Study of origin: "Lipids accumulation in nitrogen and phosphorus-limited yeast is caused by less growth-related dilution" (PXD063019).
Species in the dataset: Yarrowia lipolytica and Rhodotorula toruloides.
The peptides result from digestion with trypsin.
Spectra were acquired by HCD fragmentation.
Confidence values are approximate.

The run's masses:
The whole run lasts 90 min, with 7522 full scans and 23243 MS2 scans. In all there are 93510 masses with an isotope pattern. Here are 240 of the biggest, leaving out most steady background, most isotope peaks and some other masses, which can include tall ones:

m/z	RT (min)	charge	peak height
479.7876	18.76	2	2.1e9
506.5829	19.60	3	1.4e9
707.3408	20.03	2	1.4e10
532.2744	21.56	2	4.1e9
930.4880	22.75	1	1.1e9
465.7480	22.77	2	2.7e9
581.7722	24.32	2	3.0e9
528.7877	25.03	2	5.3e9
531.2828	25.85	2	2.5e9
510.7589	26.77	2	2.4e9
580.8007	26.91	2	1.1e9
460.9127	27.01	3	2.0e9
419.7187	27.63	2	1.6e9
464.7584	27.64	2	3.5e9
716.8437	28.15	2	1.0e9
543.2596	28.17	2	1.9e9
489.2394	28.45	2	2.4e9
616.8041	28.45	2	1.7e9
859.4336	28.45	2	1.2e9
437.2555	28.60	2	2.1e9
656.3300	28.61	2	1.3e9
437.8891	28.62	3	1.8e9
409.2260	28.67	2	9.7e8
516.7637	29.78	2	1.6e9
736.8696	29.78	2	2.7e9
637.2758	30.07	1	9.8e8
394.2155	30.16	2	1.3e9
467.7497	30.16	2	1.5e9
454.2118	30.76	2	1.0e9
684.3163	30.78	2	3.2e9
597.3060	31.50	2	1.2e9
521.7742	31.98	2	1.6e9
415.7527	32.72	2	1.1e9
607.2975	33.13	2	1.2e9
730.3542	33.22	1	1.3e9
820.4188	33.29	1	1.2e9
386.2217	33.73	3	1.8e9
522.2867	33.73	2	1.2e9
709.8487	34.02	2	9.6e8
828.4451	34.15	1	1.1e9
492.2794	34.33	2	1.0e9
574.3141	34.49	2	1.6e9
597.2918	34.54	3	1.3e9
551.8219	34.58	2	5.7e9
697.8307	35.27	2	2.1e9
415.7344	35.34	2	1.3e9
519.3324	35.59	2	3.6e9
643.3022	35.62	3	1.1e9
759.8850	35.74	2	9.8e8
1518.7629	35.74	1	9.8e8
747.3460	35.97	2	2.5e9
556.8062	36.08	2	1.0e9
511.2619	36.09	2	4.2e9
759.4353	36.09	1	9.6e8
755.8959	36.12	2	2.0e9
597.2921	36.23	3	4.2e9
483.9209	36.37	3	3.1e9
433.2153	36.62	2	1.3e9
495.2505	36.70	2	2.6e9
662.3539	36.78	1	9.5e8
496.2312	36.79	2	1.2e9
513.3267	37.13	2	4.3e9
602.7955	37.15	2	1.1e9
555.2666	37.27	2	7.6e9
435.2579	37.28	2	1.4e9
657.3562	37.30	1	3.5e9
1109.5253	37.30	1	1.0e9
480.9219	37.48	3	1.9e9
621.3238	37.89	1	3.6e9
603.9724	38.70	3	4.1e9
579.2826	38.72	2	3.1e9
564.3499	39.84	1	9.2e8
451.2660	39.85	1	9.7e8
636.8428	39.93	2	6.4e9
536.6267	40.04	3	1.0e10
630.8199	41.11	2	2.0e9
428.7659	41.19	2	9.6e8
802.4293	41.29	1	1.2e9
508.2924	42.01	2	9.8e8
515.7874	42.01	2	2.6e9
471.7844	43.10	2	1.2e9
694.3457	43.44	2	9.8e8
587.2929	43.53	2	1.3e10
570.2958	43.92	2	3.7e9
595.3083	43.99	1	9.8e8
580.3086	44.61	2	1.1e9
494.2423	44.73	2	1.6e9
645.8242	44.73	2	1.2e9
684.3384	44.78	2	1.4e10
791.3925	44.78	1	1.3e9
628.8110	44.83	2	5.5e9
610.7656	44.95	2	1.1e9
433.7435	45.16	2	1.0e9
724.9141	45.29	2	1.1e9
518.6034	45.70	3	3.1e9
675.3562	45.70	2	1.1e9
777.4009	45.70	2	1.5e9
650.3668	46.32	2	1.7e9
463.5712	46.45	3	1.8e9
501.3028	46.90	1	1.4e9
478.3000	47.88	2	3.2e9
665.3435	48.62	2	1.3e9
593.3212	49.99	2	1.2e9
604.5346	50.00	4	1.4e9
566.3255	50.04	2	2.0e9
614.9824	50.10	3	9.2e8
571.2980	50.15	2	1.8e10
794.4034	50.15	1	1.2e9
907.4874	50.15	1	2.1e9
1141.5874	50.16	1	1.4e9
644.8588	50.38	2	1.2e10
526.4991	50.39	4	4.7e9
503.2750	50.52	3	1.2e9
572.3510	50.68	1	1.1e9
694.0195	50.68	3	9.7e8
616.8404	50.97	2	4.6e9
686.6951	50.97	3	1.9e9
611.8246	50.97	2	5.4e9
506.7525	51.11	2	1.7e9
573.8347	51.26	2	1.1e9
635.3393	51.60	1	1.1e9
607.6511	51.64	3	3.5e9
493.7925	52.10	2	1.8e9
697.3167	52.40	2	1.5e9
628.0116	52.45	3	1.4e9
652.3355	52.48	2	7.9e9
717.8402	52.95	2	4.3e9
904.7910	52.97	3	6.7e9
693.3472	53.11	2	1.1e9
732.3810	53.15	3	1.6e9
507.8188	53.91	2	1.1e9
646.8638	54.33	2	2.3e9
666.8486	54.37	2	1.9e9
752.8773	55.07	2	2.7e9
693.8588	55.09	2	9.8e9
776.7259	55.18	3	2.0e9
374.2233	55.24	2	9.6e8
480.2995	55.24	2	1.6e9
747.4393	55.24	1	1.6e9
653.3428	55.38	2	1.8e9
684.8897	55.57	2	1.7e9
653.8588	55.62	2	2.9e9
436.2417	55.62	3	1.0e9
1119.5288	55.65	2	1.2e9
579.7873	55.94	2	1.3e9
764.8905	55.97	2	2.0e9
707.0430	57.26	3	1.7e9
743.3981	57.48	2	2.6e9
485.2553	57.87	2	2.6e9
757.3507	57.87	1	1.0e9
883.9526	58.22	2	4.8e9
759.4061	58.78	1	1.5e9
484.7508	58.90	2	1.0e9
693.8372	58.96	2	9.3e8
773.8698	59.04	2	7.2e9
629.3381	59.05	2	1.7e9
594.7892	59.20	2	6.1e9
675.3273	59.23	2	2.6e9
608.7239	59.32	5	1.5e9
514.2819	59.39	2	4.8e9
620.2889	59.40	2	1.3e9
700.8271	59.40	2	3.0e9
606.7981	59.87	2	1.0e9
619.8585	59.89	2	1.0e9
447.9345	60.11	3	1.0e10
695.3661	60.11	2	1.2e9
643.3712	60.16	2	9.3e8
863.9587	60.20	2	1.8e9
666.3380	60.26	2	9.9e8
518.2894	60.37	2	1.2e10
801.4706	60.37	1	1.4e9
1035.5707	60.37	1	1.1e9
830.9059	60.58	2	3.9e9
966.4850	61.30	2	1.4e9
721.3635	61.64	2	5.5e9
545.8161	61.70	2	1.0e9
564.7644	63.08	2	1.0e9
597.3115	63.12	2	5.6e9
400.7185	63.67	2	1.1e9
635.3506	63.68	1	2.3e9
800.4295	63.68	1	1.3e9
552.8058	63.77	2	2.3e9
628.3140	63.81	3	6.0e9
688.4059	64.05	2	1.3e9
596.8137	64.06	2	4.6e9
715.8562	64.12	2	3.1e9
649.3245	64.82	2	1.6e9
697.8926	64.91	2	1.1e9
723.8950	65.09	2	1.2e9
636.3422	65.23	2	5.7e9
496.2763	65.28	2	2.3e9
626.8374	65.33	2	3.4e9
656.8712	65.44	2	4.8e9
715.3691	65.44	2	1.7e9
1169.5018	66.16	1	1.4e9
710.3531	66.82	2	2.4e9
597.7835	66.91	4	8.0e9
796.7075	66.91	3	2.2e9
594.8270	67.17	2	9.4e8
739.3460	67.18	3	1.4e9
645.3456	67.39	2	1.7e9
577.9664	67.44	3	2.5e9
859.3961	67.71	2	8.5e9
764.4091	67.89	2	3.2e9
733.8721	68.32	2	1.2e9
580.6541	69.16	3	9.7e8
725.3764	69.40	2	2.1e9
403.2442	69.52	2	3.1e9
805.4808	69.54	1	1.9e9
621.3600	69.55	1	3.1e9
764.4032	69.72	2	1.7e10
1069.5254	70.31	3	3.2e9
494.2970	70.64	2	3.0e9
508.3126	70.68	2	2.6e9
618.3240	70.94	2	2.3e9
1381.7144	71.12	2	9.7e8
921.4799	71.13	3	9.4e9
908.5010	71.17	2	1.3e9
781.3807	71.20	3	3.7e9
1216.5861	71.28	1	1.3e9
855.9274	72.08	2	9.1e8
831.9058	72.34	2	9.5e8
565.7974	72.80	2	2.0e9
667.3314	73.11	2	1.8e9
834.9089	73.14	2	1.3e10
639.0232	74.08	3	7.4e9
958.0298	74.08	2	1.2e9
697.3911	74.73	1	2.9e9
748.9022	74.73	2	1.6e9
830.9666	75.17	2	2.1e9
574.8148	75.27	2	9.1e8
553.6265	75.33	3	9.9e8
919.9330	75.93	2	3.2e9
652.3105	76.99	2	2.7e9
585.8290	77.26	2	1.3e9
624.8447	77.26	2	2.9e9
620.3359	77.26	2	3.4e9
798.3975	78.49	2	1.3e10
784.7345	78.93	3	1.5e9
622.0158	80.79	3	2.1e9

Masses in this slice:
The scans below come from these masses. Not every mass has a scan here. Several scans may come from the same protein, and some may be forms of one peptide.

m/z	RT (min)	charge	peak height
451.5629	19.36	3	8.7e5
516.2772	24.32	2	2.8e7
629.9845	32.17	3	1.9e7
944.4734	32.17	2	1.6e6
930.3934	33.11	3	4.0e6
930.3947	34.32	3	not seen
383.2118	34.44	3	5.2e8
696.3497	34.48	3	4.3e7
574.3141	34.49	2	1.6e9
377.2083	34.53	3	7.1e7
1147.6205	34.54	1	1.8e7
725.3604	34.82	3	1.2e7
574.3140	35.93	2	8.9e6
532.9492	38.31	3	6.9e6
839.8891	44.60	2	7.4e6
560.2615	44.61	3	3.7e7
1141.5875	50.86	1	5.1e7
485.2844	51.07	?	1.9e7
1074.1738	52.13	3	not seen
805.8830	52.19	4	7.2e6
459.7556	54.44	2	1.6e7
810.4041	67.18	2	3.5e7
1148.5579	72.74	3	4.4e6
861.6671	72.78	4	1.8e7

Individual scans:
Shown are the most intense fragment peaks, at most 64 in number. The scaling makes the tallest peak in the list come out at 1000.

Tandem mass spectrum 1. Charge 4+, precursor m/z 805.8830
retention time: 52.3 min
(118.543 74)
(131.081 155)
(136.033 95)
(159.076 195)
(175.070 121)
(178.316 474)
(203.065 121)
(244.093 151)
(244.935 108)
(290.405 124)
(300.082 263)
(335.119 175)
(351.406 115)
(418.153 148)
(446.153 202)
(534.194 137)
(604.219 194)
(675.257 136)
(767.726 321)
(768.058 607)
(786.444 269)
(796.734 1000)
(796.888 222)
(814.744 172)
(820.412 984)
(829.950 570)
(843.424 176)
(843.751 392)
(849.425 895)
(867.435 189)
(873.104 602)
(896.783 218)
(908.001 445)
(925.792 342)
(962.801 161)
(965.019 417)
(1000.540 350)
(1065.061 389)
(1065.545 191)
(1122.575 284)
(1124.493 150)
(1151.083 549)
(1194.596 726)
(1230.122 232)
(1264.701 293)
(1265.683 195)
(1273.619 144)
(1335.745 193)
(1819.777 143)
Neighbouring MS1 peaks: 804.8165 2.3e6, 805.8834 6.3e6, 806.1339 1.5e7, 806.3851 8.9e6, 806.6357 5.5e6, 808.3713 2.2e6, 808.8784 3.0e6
What each peak is: 131.081 [internal SA-CO]; 159.076 [internal SA]; 175.070 [a2]; 203.065 [b2]; 244.093 [internal DQ]; 300.082 [b3-H2O]; 446.153 [b4]; 604.219 [b6]; 675.257 [b7]; 767.726 [y22^3]; 768.058 [y22^3 iso1]; 786.444 [y14^2]; 796.734 [y23^3]; 820.412 [y24^3]; 829.950 [y15^2]; 849.425 [y25^3]; 867.435 [y7-NH3]; 873.104 [y26^3]; 896.783 [y27^3]; 908.001 [y17^2]; 925.792 [y28^3]; 965.019 [y18^2]; 1000.540 [y19^2]; 1065.061 [y20^2]; 1122.575 [y21^2]; 1151.083 [y22^2]; 1194.596 [y23^2]; 1230.122 [y24^2]; 1264.701 [y11]; 1273.619 [y25^2]; 1335.745 [y12]
Call: DSDQSAASASGDEANGVSHVAPVLARPTYGYK (very strong)

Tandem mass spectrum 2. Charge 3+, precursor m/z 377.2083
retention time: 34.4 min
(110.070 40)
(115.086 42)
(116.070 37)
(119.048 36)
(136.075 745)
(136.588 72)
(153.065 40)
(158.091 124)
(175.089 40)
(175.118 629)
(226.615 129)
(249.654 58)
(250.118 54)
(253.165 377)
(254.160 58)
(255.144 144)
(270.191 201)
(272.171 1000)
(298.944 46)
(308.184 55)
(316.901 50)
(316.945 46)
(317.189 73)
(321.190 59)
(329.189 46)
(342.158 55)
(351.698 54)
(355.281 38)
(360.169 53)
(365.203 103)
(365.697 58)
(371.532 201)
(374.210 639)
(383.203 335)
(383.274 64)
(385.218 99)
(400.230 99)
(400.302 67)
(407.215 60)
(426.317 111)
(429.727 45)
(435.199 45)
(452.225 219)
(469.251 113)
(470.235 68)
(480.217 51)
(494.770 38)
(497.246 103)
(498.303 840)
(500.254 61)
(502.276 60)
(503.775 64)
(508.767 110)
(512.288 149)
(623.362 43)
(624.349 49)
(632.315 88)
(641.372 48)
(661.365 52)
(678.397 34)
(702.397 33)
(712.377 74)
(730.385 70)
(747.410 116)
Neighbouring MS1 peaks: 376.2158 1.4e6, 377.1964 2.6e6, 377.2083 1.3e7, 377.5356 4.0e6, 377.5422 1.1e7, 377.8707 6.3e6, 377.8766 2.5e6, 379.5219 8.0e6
What each peak is: 136.075 [imm. Y]; 136.588 [y2^2]; 158.091 [y1-NH3]; 175.118 [y1]; 226.615 [y4-NH3^2]; 249.654 [b4^2]; 253.165 [b2-NH3]; 254.160 [y2-H2O]; 255.144 [y2-NH3]; 270.191 [b2]; 272.171 [y2]; 355.281 [a3]; 365.697 [b6^2]; 371.532 [p-NH3^3]; 383.203 [y3-NH3]; 383.274 [b3]; 385.218 [internal RLD]; 400.230 [y3]; 429.727 [b7^2]; 452.225 [y4-NH3]; 469.251 [y4]; 498.303 [b4]; 500.254 [y8-NH3^2]; 508.767 [y8^2]; 632.315 [y5]; 661.365 [b5]; 712.377 [b6-H2O]; 730.385 [b6]
Call: LRLDYS[Dehydrated]QPR (strong)

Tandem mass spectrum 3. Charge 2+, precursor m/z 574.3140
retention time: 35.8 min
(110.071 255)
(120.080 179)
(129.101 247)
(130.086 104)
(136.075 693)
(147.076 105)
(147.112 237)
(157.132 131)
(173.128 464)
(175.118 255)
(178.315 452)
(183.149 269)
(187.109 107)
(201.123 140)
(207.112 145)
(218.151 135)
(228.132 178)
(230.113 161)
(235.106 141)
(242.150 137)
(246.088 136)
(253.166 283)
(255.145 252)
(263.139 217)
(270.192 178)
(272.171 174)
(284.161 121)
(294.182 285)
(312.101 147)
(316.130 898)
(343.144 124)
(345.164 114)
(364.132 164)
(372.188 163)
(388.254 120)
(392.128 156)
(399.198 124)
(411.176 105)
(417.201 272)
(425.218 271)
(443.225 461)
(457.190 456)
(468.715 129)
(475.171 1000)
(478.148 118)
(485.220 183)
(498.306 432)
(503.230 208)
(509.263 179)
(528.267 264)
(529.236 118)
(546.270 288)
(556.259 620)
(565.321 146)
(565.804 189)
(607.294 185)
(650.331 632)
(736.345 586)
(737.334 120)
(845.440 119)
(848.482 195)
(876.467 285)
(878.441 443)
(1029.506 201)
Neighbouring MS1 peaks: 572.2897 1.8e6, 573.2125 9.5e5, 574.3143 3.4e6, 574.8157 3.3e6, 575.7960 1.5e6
Compared with scan 2, the neutral mass is about 18.01 Da heavier. Shared peaks include scan 2's b2, b4, y1 and y2. Moved by the same mass: scan 2's y5 to 650.331.
What each peak is: 136.075 [imm. Y]; 175.118 [y1]; 253.166 [b2-NH3]; 255.145 [y2-NH3]; 270.192 [b2]; 272.171 [y2]; 498.306 [b4]; 509.263 [y8-NH3^2]; 565.804 [p-NH3^2]; 650.331 [y5]; 876.467 [b7]; 878.441 [y7]
Call: LRLDYSQPR (strong)

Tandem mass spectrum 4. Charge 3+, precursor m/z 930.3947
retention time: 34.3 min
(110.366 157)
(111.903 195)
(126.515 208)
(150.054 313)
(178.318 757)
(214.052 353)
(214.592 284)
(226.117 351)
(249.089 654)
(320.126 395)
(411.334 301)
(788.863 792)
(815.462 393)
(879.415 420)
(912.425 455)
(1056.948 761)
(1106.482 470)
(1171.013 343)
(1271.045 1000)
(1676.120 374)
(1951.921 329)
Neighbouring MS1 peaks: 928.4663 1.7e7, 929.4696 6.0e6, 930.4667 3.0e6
What each peak is: 249.089 [b2]; 320.126 [b3]; 788.863 [y14^2]; 1056.948 [y18^2]; 1106.482 [y19^2]; 1171.013 [y20^2]; 1271.045 [y22^2]
Call: TM[Oxidation]AEEVEYEDGPDDQGQM[Oxidation]FQRPGK (strong)

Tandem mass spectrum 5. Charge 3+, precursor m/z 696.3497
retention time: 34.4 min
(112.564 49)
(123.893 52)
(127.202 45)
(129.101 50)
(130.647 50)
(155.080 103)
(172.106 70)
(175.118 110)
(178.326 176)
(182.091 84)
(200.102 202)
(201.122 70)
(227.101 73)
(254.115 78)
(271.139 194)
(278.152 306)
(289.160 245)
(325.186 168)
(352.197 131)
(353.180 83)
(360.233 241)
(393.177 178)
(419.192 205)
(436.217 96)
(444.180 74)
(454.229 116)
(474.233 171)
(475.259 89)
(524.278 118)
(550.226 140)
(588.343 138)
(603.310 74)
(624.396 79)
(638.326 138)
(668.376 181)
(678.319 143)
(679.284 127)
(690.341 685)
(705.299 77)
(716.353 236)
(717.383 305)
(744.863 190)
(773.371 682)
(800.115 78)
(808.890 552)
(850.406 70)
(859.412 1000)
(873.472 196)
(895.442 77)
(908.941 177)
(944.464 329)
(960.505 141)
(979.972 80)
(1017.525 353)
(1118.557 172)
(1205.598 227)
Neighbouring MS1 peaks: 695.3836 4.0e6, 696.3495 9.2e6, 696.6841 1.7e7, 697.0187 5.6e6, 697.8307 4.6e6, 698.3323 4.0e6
What each peak is: 129.101 [y1-H2O]; 155.080 [internal GP]; 172.106 [a2]; 182.091 [b2-H2O]; 200.102 [b2]; 201.122 [internal VT]; 227.101 [internal PE]; 254.115 [b3-NH3]; 271.139 [b3]; 352.197 [b4-H2O]; 353.180 [b4-NH3]; 360.233 [y3]; 454.229 [b5-NH3]; 475.259 [y4]; 524.278 [b6-H2O]; 588.343 [y5]; 603.310 [y12^2]; 638.326 [b8-H2O]; 690.341 [p-H2O^3]; 716.353 [y14^2]; 717.383 [y6]; 744.863 [y15^2]; 773.371 [y16^2]; 808.890 [y17^2]; 850.406 [y18-H2O^2]; 859.412 [y18^2]; 873.472 [y8]; 908.941 [y19^2]; 944.464 [y20^2]; 960.505 [y9]; 1017.525 [y10]; 1205.598 [y12]
Call: QAAVTAGGPESTGSGVEIDGRK (very strong)

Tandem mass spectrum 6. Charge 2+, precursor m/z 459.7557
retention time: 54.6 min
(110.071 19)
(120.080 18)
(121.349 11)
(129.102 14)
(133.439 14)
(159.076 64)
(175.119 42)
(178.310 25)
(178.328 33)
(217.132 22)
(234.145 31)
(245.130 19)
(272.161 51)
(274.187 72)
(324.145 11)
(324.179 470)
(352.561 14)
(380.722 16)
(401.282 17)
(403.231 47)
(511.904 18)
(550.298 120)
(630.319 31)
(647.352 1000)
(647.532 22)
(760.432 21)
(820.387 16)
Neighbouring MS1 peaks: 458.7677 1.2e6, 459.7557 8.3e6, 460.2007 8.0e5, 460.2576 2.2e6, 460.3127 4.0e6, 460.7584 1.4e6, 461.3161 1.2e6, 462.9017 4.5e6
What each peak is: 120.080 [imm. F]; 159.076 [b2]; 175.119 [y1]; 217.132 [internal PF-CO]; 245.130 [internal PF]; 272.161 [b3]; 274.187 [y2]; 324.179 [y5^2]; 380.722 [y6^2]; 403.231 [y3]; 550.298 [y4]; 630.319 [y5-NH3]; 647.352 [y5]; 760.432 [y6]
Call: TGIPFEVR (very strong)

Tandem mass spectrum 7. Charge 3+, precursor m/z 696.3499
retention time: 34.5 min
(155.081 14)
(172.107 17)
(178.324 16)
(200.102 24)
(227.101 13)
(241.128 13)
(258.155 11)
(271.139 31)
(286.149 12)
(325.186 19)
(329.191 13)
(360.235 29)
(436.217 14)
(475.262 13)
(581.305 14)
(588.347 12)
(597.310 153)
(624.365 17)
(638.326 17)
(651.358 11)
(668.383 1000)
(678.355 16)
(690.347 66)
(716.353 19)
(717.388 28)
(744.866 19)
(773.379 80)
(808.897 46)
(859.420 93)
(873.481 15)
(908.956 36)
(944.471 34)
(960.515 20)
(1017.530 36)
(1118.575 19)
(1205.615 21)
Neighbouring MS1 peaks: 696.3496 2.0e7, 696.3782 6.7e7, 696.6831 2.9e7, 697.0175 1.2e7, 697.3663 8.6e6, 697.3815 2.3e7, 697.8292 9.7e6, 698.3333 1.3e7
The same precursor as scan 5 and at about the same time. Shared peaks include scan 5's y12, y14^2, y15^2, y16^2, y17^2, y18^2, y19^2 and y20^2.
What each peak is: 172.107 [a2]; 200.102 [b2]; 271.139 [b3]; 360.235 [y3]; 475.262 [y4]; 581.305 [b7-H2O]; 588.347 [y5]; 638.326 [b8-H2O]; 690.347 [p-H2O^3]; 716.353 [y14^2]; 717.388 [y6]; 744.866 [y15^2]; 773.379 [y16^2]; 808.897 [y17^2]; 859.420 [y18^2]; 873.481 [y8]; 908.956 [y19^2]; 944.471 [y20^2]; 960.515 [y9]; 1017.530 [y10]; 1118.575 [y11]; 1205.615 [y12]
Call: QAAVTAGGPESTGSGVEIDGRK (very strong)

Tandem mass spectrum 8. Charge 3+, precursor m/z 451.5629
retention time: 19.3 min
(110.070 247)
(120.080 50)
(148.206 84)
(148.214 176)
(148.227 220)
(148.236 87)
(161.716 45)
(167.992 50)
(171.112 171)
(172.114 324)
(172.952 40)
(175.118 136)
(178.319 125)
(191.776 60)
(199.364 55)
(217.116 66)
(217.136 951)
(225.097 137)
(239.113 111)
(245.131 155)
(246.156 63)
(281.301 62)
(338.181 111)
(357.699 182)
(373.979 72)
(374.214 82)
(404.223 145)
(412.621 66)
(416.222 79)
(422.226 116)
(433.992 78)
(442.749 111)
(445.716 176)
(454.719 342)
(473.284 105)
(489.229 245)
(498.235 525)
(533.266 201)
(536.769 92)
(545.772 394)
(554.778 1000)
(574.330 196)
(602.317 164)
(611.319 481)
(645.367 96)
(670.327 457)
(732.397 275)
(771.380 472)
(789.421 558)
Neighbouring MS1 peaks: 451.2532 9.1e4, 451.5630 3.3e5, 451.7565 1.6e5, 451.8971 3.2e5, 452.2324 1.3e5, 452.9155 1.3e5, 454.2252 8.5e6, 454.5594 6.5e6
What each peak is: 110.070 [imm. H]; 175.118 [y1]; 217.136 [a2]; 225.097 [internal SH]; 239.113 [internal HT]; 245.131 [b2]; 246.156 [y2]; 338.181 [internal LSH]; 404.223 [y4]; 445.716 [y8-H2O^2]; 454.719 [y8^2]; 489.229 [y9-H2O^2]; 498.235 [y9^2]; 533.266 [y5]; 545.772 [y10-H2O^2]; 554.778 [y10^2]; 602.317 [y11-H2O^2]; 611.319 [y11^2]; 670.327 [y6]; 771.380 [y7]
Call: MLLSHTHETGAR (very strong)

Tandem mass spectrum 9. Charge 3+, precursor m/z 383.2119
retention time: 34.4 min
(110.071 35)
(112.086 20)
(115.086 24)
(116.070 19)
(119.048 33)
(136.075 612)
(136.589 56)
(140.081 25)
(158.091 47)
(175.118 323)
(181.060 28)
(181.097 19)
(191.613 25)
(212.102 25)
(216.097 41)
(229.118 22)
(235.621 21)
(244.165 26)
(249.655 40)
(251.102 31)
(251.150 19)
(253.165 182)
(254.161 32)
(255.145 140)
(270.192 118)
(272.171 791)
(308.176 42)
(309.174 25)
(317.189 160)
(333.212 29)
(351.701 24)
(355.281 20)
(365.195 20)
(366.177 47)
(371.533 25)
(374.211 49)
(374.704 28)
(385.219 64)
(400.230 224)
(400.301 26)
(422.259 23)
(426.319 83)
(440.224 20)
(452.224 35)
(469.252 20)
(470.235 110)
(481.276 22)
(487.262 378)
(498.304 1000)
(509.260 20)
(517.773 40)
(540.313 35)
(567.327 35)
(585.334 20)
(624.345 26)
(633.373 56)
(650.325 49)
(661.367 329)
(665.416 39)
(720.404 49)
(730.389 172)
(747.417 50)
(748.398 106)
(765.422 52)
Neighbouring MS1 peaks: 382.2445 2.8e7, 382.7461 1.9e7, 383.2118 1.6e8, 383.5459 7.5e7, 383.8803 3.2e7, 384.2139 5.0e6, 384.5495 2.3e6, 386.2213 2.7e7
Same neutral mass as scan 3, at another charge. The peaks in common include that scan's b2, b4, y1, y2 and y5.
What each peak is: 112.086 [imm. R-NH3]; 136.075 [imm. Y]; 136.589 [y2^2]; 158.091 [y1-NH3]; 175.118 [y1]; 216.097 [internal SQ]; 229.118 [internal LD]; 235.621 [y4-NH3^2]; 249.655 [b4^2]; 251.102 [internal YS]; 253.165 [b2-NH3]; 254.161 [y2-H2O]; 255.145 [y2-NH3]; 270.192 [b2]; 272.171 [y2]; 355.281 [a3]; 374.704 [b6^2]; 385.219 [internal RLD]; 400.230 [y3]; 469.252 [y4-H2O]; 470.235 [y4-NH3]; 481.276 [b4-NH3]; 487.262 [y4]; 498.304 [b4]; 509.260 [y8-NH3^2]; 517.773 [y8^2]; 633.373 [a5]; 650.325 [y5]; 661.367 [b5]; 720.404 [a6]; 730.389 [b6-H2O]; 748.398 [b6]
Call: LRLDYSQPR (very strong)

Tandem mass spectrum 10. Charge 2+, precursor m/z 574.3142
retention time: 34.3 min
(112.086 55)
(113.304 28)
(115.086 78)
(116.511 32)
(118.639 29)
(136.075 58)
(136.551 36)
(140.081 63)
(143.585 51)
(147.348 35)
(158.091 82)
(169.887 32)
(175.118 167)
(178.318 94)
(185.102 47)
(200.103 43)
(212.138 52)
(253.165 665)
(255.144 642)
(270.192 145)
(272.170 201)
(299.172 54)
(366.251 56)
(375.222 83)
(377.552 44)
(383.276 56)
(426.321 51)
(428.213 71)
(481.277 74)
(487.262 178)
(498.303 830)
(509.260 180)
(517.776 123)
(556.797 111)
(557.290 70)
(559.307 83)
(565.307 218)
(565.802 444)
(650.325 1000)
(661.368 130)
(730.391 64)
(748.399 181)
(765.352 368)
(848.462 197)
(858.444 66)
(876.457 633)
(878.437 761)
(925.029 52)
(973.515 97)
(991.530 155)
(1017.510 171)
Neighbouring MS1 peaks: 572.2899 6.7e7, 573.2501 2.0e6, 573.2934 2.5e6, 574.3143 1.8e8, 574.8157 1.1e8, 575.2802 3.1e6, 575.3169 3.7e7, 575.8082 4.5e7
The same neutral mass as scan 9, in a different charge state and at about the same time. Shared peaks include that scan's b4, b5, b6, y1, y2, y4, y5 and y8^2.
What each peak is: 112.086 [imm. R-NH3]; 136.075 [imm. Y]; 158.091 [y1-NH3]; 175.118 [y1]; 253.165 [b2-NH3]; 255.144 [y2-NH3]; 270.192 [b2]; 272.170 [y2]; 366.251 [b3-NH3]; 383.276 [b3]; 481.277 [b4-NH3]; 487.262 [y4]; 498.303 [b4]; 509.260 [y8-NH3^2]; 517.776 [y8^2]; 565.307 [p-H2O^2]; 565.802 [p-NH3^2]; 650.325 [y5]; 661.368 [b5]; 730.391 [b6-H2O]; 748.399 [b6]; 765.352 [y6]; 848.462 [a7]; 858.444 [b7-H2O]; 876.457 [b7]; 878.437 [y7]; 973.515 [b8]; 1017.510 [y8-NH3]
Call: LRLDYSQPR (very strong)

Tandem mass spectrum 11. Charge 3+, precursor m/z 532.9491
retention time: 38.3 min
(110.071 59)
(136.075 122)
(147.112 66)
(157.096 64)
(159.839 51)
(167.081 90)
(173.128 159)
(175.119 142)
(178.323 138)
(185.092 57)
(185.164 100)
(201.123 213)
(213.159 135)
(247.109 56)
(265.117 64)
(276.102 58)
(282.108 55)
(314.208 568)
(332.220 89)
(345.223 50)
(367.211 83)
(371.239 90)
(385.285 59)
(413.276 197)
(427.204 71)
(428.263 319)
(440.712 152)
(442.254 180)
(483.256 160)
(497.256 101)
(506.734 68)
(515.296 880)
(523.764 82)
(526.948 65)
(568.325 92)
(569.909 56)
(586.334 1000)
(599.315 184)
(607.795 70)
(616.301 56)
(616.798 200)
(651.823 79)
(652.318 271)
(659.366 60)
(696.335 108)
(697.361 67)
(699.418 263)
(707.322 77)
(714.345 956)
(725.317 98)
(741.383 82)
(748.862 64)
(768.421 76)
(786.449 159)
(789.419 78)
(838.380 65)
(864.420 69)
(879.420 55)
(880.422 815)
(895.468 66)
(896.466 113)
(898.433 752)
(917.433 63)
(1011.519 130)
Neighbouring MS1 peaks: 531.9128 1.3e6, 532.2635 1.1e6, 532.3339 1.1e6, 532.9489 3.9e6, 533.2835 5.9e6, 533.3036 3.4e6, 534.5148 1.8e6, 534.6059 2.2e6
What each peak is: 157.096 [internal PS-CO]; 167.081 [internal PS-H2O]; 173.128 [internal SL-CO]; 175.119 [y1]; 185.092 [internal PS]; 201.123 [internal SL]; 371.239 [y3]; 428.263 [y4]; 440.712 [b8-H2O^2]; 442.254 [y9^2]; 497.256 [b9-H2O^2]; 515.296 [y5]; 526.948 [p-H2O^3]; 568.325 [y6-H2O]; 586.334 [y6]; 599.315 [b5]; 696.335 [b6-H2O]; 699.418 [y7]; 714.345 [b6]; 786.449 [y8]; 880.422 [b8-H2O]; 898.433 [b8]; 1011.519 [b9]
Call: RLAEEDPSLASGPVR (very strong)

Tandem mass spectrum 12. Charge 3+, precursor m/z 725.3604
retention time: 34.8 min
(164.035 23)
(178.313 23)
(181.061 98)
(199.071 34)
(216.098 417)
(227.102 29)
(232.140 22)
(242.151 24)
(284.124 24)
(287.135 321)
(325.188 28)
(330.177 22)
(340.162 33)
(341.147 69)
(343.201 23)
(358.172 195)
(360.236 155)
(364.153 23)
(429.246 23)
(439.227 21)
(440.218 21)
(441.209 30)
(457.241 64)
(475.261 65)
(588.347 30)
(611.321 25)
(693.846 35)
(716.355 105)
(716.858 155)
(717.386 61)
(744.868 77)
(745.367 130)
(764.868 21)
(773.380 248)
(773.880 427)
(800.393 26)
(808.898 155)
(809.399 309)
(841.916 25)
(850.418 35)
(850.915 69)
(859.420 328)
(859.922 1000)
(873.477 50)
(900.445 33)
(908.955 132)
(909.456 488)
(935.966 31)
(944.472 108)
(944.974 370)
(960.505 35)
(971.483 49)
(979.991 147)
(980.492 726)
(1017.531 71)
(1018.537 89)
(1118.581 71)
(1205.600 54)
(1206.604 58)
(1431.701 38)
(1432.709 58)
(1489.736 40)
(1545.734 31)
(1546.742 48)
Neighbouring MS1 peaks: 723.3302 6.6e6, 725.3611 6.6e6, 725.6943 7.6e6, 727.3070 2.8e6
Relative to scan 7, this peptide measures about 87.03 Da heavier. The peaks in common include scan 7's y12, y14^2, y15^2, y16^2, y17^2, y18^2, y19^2 and y20^2. Shifted by that mass: scan 7's b2 to 287.135 (b3 here), b3 to 358.172 (b4 here).
What each peak is: 199.071 [b2-NH3]; 216.098 [b2]; 227.102 [internal PE]; 242.151 [internal AAV]; 284.124 [internal GPE]; 287.135 [b3]; 330.177 [a4]; 340.162 [b4-H2O]; 341.147 [b4-NH3]; 358.172 [b4]; 360.236 [y3]; 429.246 [a5]; 439.227 [b5-H2O]; 440.218 [b5-NH3]; 457.241 [b5]; 475.261 [y4]; 588.347 [y5]; 611.321 [b7-H2O]; 716.355 [y14^2]; 716.858 [y14^2 iso1]; 717.386 [y6]; 744.868 [y15^2]; 745.367 [y15^2 iso1]; 764.868 [y16-NH3^2]; 773.380 [y16^2]; 773.880 [y16^2 iso1]; 800.393 [y17-NH3^2]; 808.898 [y17^2]; 850.418 [y18-H2O^2]; 850.915 [y18-NH3^2]; 859.420 [y18^2]; 873.477 [y8]; 900.445 [y19-NH3^2]; 908.955 [y19^2]; 935.966 [y20-NH3^2]; 944.472 [y20^2]; 960.505 [y9]; 971.483 [y21-NH3^2]; 979.991 [y21^2]; 1017.531 [y10]; 1018.537 [y10 iso1]; 1118.581 [y11]; 1205.600 [y12]; 1206.604 [y12 iso1]; 1431.701 [y14]; 1432.709 [y14 iso1]; 1545.734 [y16]; 1546.742 [y16 iso1]
Call: SQAAVTAGGPESTGSGVEIDGRK (very strong)

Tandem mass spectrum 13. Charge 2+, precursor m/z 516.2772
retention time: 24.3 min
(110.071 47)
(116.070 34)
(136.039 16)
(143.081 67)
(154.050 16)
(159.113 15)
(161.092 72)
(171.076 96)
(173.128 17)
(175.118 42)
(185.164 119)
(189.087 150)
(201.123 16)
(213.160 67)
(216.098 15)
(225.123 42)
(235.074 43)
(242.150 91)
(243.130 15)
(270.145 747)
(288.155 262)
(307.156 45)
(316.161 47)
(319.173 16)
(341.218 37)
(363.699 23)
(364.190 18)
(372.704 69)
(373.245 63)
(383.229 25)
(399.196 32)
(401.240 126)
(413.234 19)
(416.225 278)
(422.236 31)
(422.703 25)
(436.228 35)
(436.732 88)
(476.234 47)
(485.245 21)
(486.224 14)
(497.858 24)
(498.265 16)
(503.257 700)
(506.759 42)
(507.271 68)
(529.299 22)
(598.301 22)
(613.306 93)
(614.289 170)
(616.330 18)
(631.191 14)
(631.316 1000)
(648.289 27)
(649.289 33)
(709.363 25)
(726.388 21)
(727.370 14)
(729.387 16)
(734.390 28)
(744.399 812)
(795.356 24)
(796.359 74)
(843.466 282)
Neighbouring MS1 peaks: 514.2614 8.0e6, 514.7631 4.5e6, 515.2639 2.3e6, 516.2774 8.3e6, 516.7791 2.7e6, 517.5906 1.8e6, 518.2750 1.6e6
What each peak is: 161.092 [a2]; 171.076 [b2-H2O]; 173.128 [internal TV-CO]; 175.118 [y1]; 185.164 [internal VI-CO]; 189.087 [b2]; 201.123 [internal TV]; 213.160 [internal VI]; 216.098 [internal QS]; 242.150 [internal IQ]; 243.130 [y5-H2O^2]; 270.145 [b3-H2O]; 288.155 [b3]; 307.156 [y6-H2O^2]; 316.161 [y6^2]; 319.173 [y3]; 341.218 [internal VIQ]; 363.699 [y7-H2O^2]; 364.190 [y7-NH3^2]; 372.704 [y7^2]; 373.245 [a4]; 383.229 [b4-H2O]; 399.196 [y4-NH3]; 401.240 [b4]; 413.234 [y8-H2O^2]; 416.225 [y4]; 422.236 [y8^2]; 485.245 [y5-H2O]; 503.257 [y5]; 507.271 [p-H2O^2]; 529.299 [b5]; 613.306 [y6-H2O]; 614.289 [y6-NH3]; 616.330 [b6]; 631.316 [y6]; 726.388 [y7-H2O]; 727.370 [y7-NH3]; 744.399 [y7]; 843.466 [y8]
Call: STVIQSPSGR (very strong)

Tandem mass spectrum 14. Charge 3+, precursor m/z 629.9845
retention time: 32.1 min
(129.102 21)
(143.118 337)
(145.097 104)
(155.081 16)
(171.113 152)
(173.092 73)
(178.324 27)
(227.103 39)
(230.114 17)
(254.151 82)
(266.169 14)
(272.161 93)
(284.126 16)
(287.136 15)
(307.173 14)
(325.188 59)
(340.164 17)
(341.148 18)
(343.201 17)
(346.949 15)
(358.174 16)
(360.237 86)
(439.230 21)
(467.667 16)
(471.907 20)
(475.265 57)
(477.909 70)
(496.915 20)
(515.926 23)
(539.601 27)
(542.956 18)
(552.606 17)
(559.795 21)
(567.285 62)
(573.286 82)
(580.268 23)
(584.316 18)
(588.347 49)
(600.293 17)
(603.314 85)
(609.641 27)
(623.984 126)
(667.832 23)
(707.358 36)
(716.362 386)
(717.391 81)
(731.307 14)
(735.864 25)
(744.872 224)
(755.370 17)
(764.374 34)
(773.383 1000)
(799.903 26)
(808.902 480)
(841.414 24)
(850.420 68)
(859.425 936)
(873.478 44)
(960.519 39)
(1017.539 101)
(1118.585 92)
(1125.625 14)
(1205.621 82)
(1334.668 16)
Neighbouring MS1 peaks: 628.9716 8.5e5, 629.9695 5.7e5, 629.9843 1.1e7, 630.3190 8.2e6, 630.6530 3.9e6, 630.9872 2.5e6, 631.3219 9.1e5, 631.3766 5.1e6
Relative to scan 5, this peptide measures about 199.10 Da lighter. Recurring here: that scan's y10, y12, y12^2, y14^2, y15^2, y16^2, y17^2 and y18^2.
What each peak is: 129.102 [y1-H2O]; 143.118 [a2]; 145.097 [internal TA-CO]; 155.081 [internal GP]; 171.113 [b2]; 173.092 [internal TA]; 227.103 [internal PE]; 230.114 [internal TAG]; 254.151 [b3-H2O]; 272.161 [b3]; 284.126 [internal GPE]; 287.136 [internal TAGG]; 325.188 [b4-H2O]; 341.148 [internal GGPE]; 343.201 [b4]; 360.237 [y3]; 439.230 [b6-H2O]; 475.265 [y4]; 539.601 [y17^3]; 559.795 [y11^2]; 573.286 [y18^3]; 588.347 [y5]; 603.314 [y12^2]; 623.984 [p-H2O^3]; 667.832 [y13^2]; 707.358 [y14-H2O^2]; 716.362 [y14^2]; 717.391 [y6]; 735.864 [y15-H2O^2]; 744.872 [y15^2]; 764.374 [y16-H2O^2]; 773.383 [y16^2]; 799.903 [y17-H2O^2]; 808.902 [y17^2]; 850.420 [y18-H2O^2]; 859.425 [y18^2]; 873.478 [y8]; 960.519 [y9]; 1017.539 [y10]; 1118.585 [y11]; 1205.621 [y12]; 1334.668 [y13]
Call: AVTAGGPESTGSGVEIDGRK (very strong)

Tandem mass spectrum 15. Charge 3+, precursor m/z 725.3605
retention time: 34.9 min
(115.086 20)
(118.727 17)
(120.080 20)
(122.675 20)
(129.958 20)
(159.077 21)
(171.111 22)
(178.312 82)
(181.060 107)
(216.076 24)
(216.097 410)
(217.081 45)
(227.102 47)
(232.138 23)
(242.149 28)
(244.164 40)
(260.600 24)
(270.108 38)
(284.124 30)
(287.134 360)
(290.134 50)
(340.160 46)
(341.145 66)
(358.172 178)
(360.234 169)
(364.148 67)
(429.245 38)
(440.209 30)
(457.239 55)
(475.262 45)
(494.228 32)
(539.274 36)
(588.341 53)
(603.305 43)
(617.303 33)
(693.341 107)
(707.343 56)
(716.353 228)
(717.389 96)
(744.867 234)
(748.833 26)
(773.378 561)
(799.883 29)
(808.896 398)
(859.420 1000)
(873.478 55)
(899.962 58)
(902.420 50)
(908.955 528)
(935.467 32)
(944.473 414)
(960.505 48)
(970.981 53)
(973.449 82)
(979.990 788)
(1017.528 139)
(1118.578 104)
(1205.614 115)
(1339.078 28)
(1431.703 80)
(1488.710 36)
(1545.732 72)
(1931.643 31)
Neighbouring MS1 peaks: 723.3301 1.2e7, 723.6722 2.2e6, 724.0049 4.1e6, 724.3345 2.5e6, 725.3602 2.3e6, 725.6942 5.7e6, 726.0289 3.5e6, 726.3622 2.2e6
Same precursor as scan 12 and at about the same time. Shared peaks include that scan's y14^2, y15^2, y16^2, y17^2, y18^2, y19^2, y20^2 and y21^2.
What each peak is: 159.077 [internal TG]; 171.111 [internal AV]; 216.097 [b2]; 217.081 [internal ES]; 227.102 [internal PE]; 242.149 [internal AAV]; 270.108 [b3-NH3]; 284.124 [internal GPE]; 287.134 [b3]; 340.160 [b4-H2O]; 341.145 [b4-NH3]; 358.172 [b4]; 360.234 [y3]; 429.245 [a5]; 440.209 [b5-NH3]; 457.239 [b5]; 475.262 [y4]; 588.341 [y5]; 603.305 [y12^2]; 716.353 [y14^2]; 717.389 [y6]; 744.867 [y15^2]; 773.378 [y16^2]; 799.883 [y17-H2O^2]; 808.896 [y17^2]; 859.420 [y18^2]; 873.478 [y8]; 908.955 [y19^2]; 935.467 [y20-H2O^2]; 944.473 [y20^2]; 960.505 [y9]; 970.981 [y21-H2O^2]; 979.990 [y21^2]; 1017.528 [y10]; 1118.578 [y11]; 1205.614 [y12]; 1431.703 [y14]
Call: SQAAVTAGGPESTGSGVEIDGRK (very strong)

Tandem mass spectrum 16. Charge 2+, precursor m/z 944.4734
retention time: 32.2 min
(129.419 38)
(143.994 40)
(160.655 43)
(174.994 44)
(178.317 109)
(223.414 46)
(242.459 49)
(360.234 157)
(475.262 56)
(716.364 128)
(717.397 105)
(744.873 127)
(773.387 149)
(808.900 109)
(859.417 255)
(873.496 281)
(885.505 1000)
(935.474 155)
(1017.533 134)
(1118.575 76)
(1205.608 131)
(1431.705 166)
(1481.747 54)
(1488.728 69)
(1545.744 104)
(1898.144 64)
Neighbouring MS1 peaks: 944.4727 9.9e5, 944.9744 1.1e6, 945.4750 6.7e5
Same neutral mass as scan 14, in a different charge state and at about the same time. The peaks in common include scan 14's y10, y11, y12, y14^2, y15^2, y16^2, y17^2 and y18^2.
What each peak is: 360.234 [y3]; 475.262 [y4]; 716.364 [y14^2]; 717.397 [y6]; 744.873 [y15^2]; 773.387 [y16^2]; 808.900 [y17^2]; 859.417 [y18^2]; 935.474 [p-H2O^2]; 1017.533 [y10]; 1118.575 [y11]; 1205.608 [y12]; 1431.705 [y14]; 1488.728 [y15]; 1545.744 [y16]
Call: AVTAGGPESTGSGVEIDGRK (very strong)

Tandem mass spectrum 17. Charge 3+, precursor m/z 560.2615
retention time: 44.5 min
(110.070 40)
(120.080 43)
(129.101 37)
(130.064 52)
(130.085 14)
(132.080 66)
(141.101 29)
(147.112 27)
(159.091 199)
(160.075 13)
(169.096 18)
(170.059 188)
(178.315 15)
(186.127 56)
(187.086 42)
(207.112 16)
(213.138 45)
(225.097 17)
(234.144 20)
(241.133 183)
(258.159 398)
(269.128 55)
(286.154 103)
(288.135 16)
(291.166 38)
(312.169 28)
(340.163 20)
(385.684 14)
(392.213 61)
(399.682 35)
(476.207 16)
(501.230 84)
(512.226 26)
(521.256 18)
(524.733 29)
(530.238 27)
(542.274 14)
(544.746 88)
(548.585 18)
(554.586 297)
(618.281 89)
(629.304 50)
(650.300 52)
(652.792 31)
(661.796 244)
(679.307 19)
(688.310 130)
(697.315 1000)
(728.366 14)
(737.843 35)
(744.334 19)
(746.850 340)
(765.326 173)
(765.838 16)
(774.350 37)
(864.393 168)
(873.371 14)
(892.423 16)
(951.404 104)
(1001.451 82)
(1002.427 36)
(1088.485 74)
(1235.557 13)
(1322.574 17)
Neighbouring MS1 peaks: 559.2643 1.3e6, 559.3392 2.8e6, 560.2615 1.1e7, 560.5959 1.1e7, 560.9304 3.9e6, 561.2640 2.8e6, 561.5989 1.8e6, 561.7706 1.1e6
What each peak is: 110.070 [imm. H]; 120.080 [imm. F]; 129.101 [y1-H2O]; 130.085 [y1-NH3]; 147.112 [y1]; 159.091 [imm. W]; 225.097 [internal SH]; 234.144 [y2]; 258.159 [a2]; 286.154 [b2]; 291.166 [y3]; 392.213 [y4]; 501.230 [y9^2]; 521.256 [y5]; 544.746 [y10^2]; 554.586 [p-NH3^3]; 618.281 [y11^2]; 650.300 [y6]; 652.792 [y12-H2O^2]; 661.796 [y12^2]; 688.310 [y13-H2O^2]; 697.315 [y13^2]; 737.843 [y14-H2O^2]; 746.850 [y14^2]; 765.326 [y7]; 864.393 [y8]; 1001.451 [y9]; 1088.485 [y10]; 1235.557 [y11]; 1322.574 [y12]
Call: WVASFSHVDEETGSK (very strong)

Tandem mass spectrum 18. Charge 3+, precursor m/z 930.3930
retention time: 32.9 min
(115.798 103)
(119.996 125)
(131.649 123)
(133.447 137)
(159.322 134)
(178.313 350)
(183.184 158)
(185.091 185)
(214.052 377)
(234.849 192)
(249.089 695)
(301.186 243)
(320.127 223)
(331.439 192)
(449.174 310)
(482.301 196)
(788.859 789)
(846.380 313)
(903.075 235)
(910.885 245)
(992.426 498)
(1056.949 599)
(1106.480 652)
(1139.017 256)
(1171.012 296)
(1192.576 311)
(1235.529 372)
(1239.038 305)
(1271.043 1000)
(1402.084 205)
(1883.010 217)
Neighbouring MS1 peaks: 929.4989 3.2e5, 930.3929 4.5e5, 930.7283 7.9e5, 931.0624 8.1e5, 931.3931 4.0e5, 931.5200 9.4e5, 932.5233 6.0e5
The same precursor as scan 4. Shared peaks include that scan's b2, b3, y14^2, y18^2, y19^2, y20^2 and y22^2.
What each peak is: 185.091 [b2-CH4SO]; 249.089 [b2]; 301.186 [y3]; 320.127 [b3]; 449.174 [b4]; 788.859 [y14^2]; 846.380 [y15^2]; 910.885 [y16^2]; 992.426 [y17^2]; 1056.949 [y18^2]; 1106.480 [y19^2]; 1171.012 [y20^2]; 1192.576 [y10]; 1235.529 [y21^2]; 1239.038 [y22-CH4SO^2]; 1271.043 [y22^2]
Call: TM[Oxidation]AEEVEYEDGPDDQGQM[Oxidation]FQRPGK (strong)

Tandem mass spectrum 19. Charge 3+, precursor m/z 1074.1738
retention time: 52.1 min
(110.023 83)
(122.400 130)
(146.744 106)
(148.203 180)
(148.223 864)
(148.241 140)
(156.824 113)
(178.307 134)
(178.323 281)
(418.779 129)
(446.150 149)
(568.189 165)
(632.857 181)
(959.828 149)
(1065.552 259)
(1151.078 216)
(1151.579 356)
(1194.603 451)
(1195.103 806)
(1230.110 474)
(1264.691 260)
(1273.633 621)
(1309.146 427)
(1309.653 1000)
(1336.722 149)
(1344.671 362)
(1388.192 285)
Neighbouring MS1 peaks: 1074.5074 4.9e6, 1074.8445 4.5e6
Same neutral mass as scan 1, in a different charge state and at about the same time. The peaks in common include scan 1's b4, y11, y22^2, y23^2, y24^2 and y25^2.
What each peak is: 446.150 [b4]; 632.857 [y11^2]; 1151.078 [y22^2]; 1151.579 [y22^2 iso1]; 1194.603 [y23^2]; 1195.103 [y23^2 iso1]; 1230.110 [y24^2]; 1264.691 [y11]; 1273.633 [y25^2]; 1309.146 [y26^2]; 1309.653 [y26^2 iso1]; 1344.671 [y27^2]; 1388.192 [y28^2]
Call: DSDQSAASASGDEANGVSHVAPVLARPTYGYK (strong)

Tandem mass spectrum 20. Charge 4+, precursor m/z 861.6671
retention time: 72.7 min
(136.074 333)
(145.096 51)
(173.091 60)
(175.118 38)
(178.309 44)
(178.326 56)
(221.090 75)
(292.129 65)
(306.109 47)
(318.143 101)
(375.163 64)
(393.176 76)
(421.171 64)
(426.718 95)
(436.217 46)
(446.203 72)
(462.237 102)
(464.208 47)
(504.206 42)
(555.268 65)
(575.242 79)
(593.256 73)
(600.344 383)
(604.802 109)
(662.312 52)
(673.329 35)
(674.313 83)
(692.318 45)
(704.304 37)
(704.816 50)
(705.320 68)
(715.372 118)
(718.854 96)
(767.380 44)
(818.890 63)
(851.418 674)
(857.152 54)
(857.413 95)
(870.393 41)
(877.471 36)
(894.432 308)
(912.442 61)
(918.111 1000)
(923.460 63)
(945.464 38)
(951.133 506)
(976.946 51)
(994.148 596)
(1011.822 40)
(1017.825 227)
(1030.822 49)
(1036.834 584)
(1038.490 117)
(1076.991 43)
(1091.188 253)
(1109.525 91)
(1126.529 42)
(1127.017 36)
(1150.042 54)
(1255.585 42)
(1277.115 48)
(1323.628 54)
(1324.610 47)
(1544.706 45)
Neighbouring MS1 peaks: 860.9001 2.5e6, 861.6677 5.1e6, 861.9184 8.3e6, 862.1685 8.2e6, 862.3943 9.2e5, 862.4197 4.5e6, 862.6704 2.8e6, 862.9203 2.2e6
What each peak is: 136.074 [imm. Y]; 145.096 [a2]; 173.091 [b2]; 175.118 [y1]; 221.090 [internal YG]; 292.129 [internal YGA]; 318.143 [b3-H2O]; 375.163 [b4-H2O]; 393.176 [b4]; 421.171 [internal YGAE]; 426.718 [y8^2]; 436.217 [a5]; 446.203 [b5-H2O]; 462.237 [y9^2]; 464.208 [b5]; 555.268 [y11^2]; 575.242 [b6-H2O]; 593.256 [b6]; 600.344 [y6]; 604.802 [y12^2]; 662.312 [y13^2]; 674.313 [b7-H2O]; 692.318 [b7]; 715.372 [y7]; 718.854 [y14^2]; 851.418 [y24^3]; 857.152 [p-H2O^4]; 857.413 [p-NH3^4]; 894.432 [y25^3]; 918.111 [y26^3]; 923.460 [y9]; 951.133 [y27^3]; 994.148 [y28^3]; 1017.825 [y29^3]; 1036.834 [y30^3]; 1038.490 [y10]; 1091.188 [y31^3]; 1109.525 [y11]; 1150.042 [y22^2]; 1323.628 [y13]
Call: ATYGAEVAEPRPPFAFSTDIDVADAHDPAVSAR (very strong)

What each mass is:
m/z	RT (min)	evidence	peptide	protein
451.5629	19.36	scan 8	MLLSHTHETGAR	LIM domain-containing protein (A0A0K3CS04)
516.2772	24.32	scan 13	STVIQSPSGR	LIM domain-containing protein (A0A0K3CS04)
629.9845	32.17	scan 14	AVTAGGPESTGSGVEIDGRK	BY PROTMAP: gi|472580369|gb|EMS18176.1| single-stranded DNA binding protein [Rhodosporidium toruloides NP11] gi|647402897|emb|CDR49083.1| RHTO0S23e00276g1_1 [Rhodosporidium toruloides] (A0A0K3CD13)
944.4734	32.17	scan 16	AVTAGGPESTGSGVEIDGRK	BY PROTMAP: gi|472580369|gb|EMS18176.1| single-stranded DNA binding protein [Rhodosporidium toruloides NP11] gi|647402897|emb|CDR49083.1| RHTO0S23e00276g1_1 [Rhodosporidium toruloides] (A0A0K3CD13)
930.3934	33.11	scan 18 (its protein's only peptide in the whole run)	TM[Oxidation]AEEVEYEDGPDDQGQM[Oxidation]FQRPGK	quinol--cytochrome-c reductase (A0A061AGC8) (rests on one peptide)
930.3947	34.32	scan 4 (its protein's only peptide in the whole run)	TM[Oxidation]AEEVEYEDGPDDQGQM[Oxidation]FQRPGK	quinol--cytochrome-c reductase (A0A061AGC8) (rests on one peptide)
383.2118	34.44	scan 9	LRLDYSQPR	BY PROTMAP: gi|472580369|gb|EMS18176.1| single-stranded DNA binding protein [Rhodosporidium toruloides NP11] gi|647402897|emb|CDR49083.1| RHTO0S23e00276g1_1 [Rhodosporidium toruloides] (A0A0K3CD13)
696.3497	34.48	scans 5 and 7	QAAVTAGGPESTGSGVEIDGRK	BY PROTMAP: gi|472580369|gb|EMS18176.1| single-stranded DNA binding protein [Rhodosporidium toruloides NP11] gi|647402897|emb|CDR49083.1| RHTO0S23e00276g1_1 [Rhodosporidium toruloides] (A0A0K3CD13)
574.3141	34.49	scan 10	LRLDYSQPR	BY PROTMAP: gi|472580369|gb|EMS18176.1| single-stranded DNA binding protein [Rhodosporidium toruloides NP11] gi|647402897|emb|CDR49083.1| RHTO0S23e00276g1_1 [Rhodosporidium toruloides] (A0A0K3CD13)
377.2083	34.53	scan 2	LRLDYS[Dehydrated]QPR	BY PROTMAP: gi|472580369|gb|EMS18176.1| single-stranded DNA binding protein [Rhodosporidium toruloides NP11] gi|647402897|emb|CDR49083.1| RHTO0S23e00276g1_1 [Rhodosporidium toruloides] (A0A0K3CD13)
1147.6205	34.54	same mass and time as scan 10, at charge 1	LRLDYSQPR	BY PROTMAP: gi|472580369|gb|EMS18176.1| single-stranded DNA binding protein [Rhodosporidium toruloides NP11] gi|647402897|emb|CDR49083.1| RHTO0S23e00276g1_1 [Rhodosporidium toruloides] (A0A0K3CD13)
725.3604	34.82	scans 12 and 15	SQAAVTAGGPESTGSGVEIDGRK	BY PROTMAP: gi|472580369|gb|EMS18176.1| single-stranded DNA binding protein [Rhodosporidium toruloides NP11] gi|647402897|emb|CDR49083.1| RHTO0S23e00276g1_1 [Rhodosporidium toruloides] (A0A0K3CD13)
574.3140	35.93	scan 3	LRLDYSQPR	BY PROTMAP: gi|472580369|gb|EMS18176.1| single-stranded DNA binding protein [Rhodosporidium toruloides NP11] gi|647402897|emb|CDR49083.1| RHTO0S23e00276g1_1 [Rhodosporidium toruloides] (A0A0K3CD13)
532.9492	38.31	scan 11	RLAEEDPSLASGPVR	BY PROTMAP: gi|472582942|gb|EMS20604.1| Apa2p [Rhodosporidium toruloides NP11] gi|647396725|emb|CDR39191.1| RHTO0S04e02652g1_1 [Rhodosporidium toruloides] (A0A0K3CJB5)
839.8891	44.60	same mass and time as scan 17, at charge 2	WVASFSHVDEETGSK	LIM domain-containing protein (A0A0K3CS04)
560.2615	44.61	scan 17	WVASFSHVDEETGSK	LIM domain-containing protein (A0A0K3CS04)
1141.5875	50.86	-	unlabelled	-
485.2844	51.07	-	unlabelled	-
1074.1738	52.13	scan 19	DSDQSAASASGDEANGVSHVAPVLARPTYGYK	LIM domain-containing protein (A0A0K3CS04)
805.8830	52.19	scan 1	DSDQSAASASGDEANGVSHVAPVLARPTYGYK	LIM domain-containing protein (A0A0K3CS04)
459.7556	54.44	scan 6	TGIPFEVR	BY PROTMAP: gi|472582942|gb|EMS20604.1| Apa2p [Rhodosporidium toruloides NP11] gi|647396725|emb|CDR39191.1| RHTO0S04e02652g1_1 [Rhodosporidium toruloides] (A0A0K3CJB5)
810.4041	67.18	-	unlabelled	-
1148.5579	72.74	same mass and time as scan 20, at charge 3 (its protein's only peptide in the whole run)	ATYGAEVAEPRPPFAFSTDIDVADAHDPAVSAR	Uncharacterized protein (A0A0K3CQR2) (rests on one peptide)
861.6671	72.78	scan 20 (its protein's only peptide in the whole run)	ATYGAEVAEPRPPFAFSTDIDVADAHDPAVSAR	Uncharacterized protein (A0A0K3CQR2) (rests on one peptide)

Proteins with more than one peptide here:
- Scans 1, 8, 13, 17 and 19: 4 peptides of LIM domain-containing protein (FGENESH: predicted gene_18.34, A0A0K3CS04). These scans cover residues 300-311, 408-439, 621-630 and 1005-1019 of its 1248 residues.
- Scans 2, 3, 5, 7, 9, 10, 12, 14, 15 and 16: 4 peptides of BY PROTMAP: gi|472580369|gb|EMS18176.1| single-stranded DNA binding protein [Rhodosporidium toruloides NP11] gi|647402897|emb|CDR49083.1| RHTO0S23e00276g1_1 [Rhodosporidium toruloides] (FGENESH: predicted gene_5.184, A0A0K3CD13). These scans cover residues 429-460 of its 544 residues.
- Scans 6 and 11: 2 peptides of BY PROTMAP: gi|472582942|gb|EMS20604.1| Apa2p [Rhodosporidium toruloides NP11] gi|647396725|emb|CDR39191.1| RHTO0S04e02652g1_1 [Rhodosporidium toruloides] (FGENESH: predicted gene_9.250, A0A0K3CJB5). These scans cover residues 41-48 and 237-251 of its 341 residues.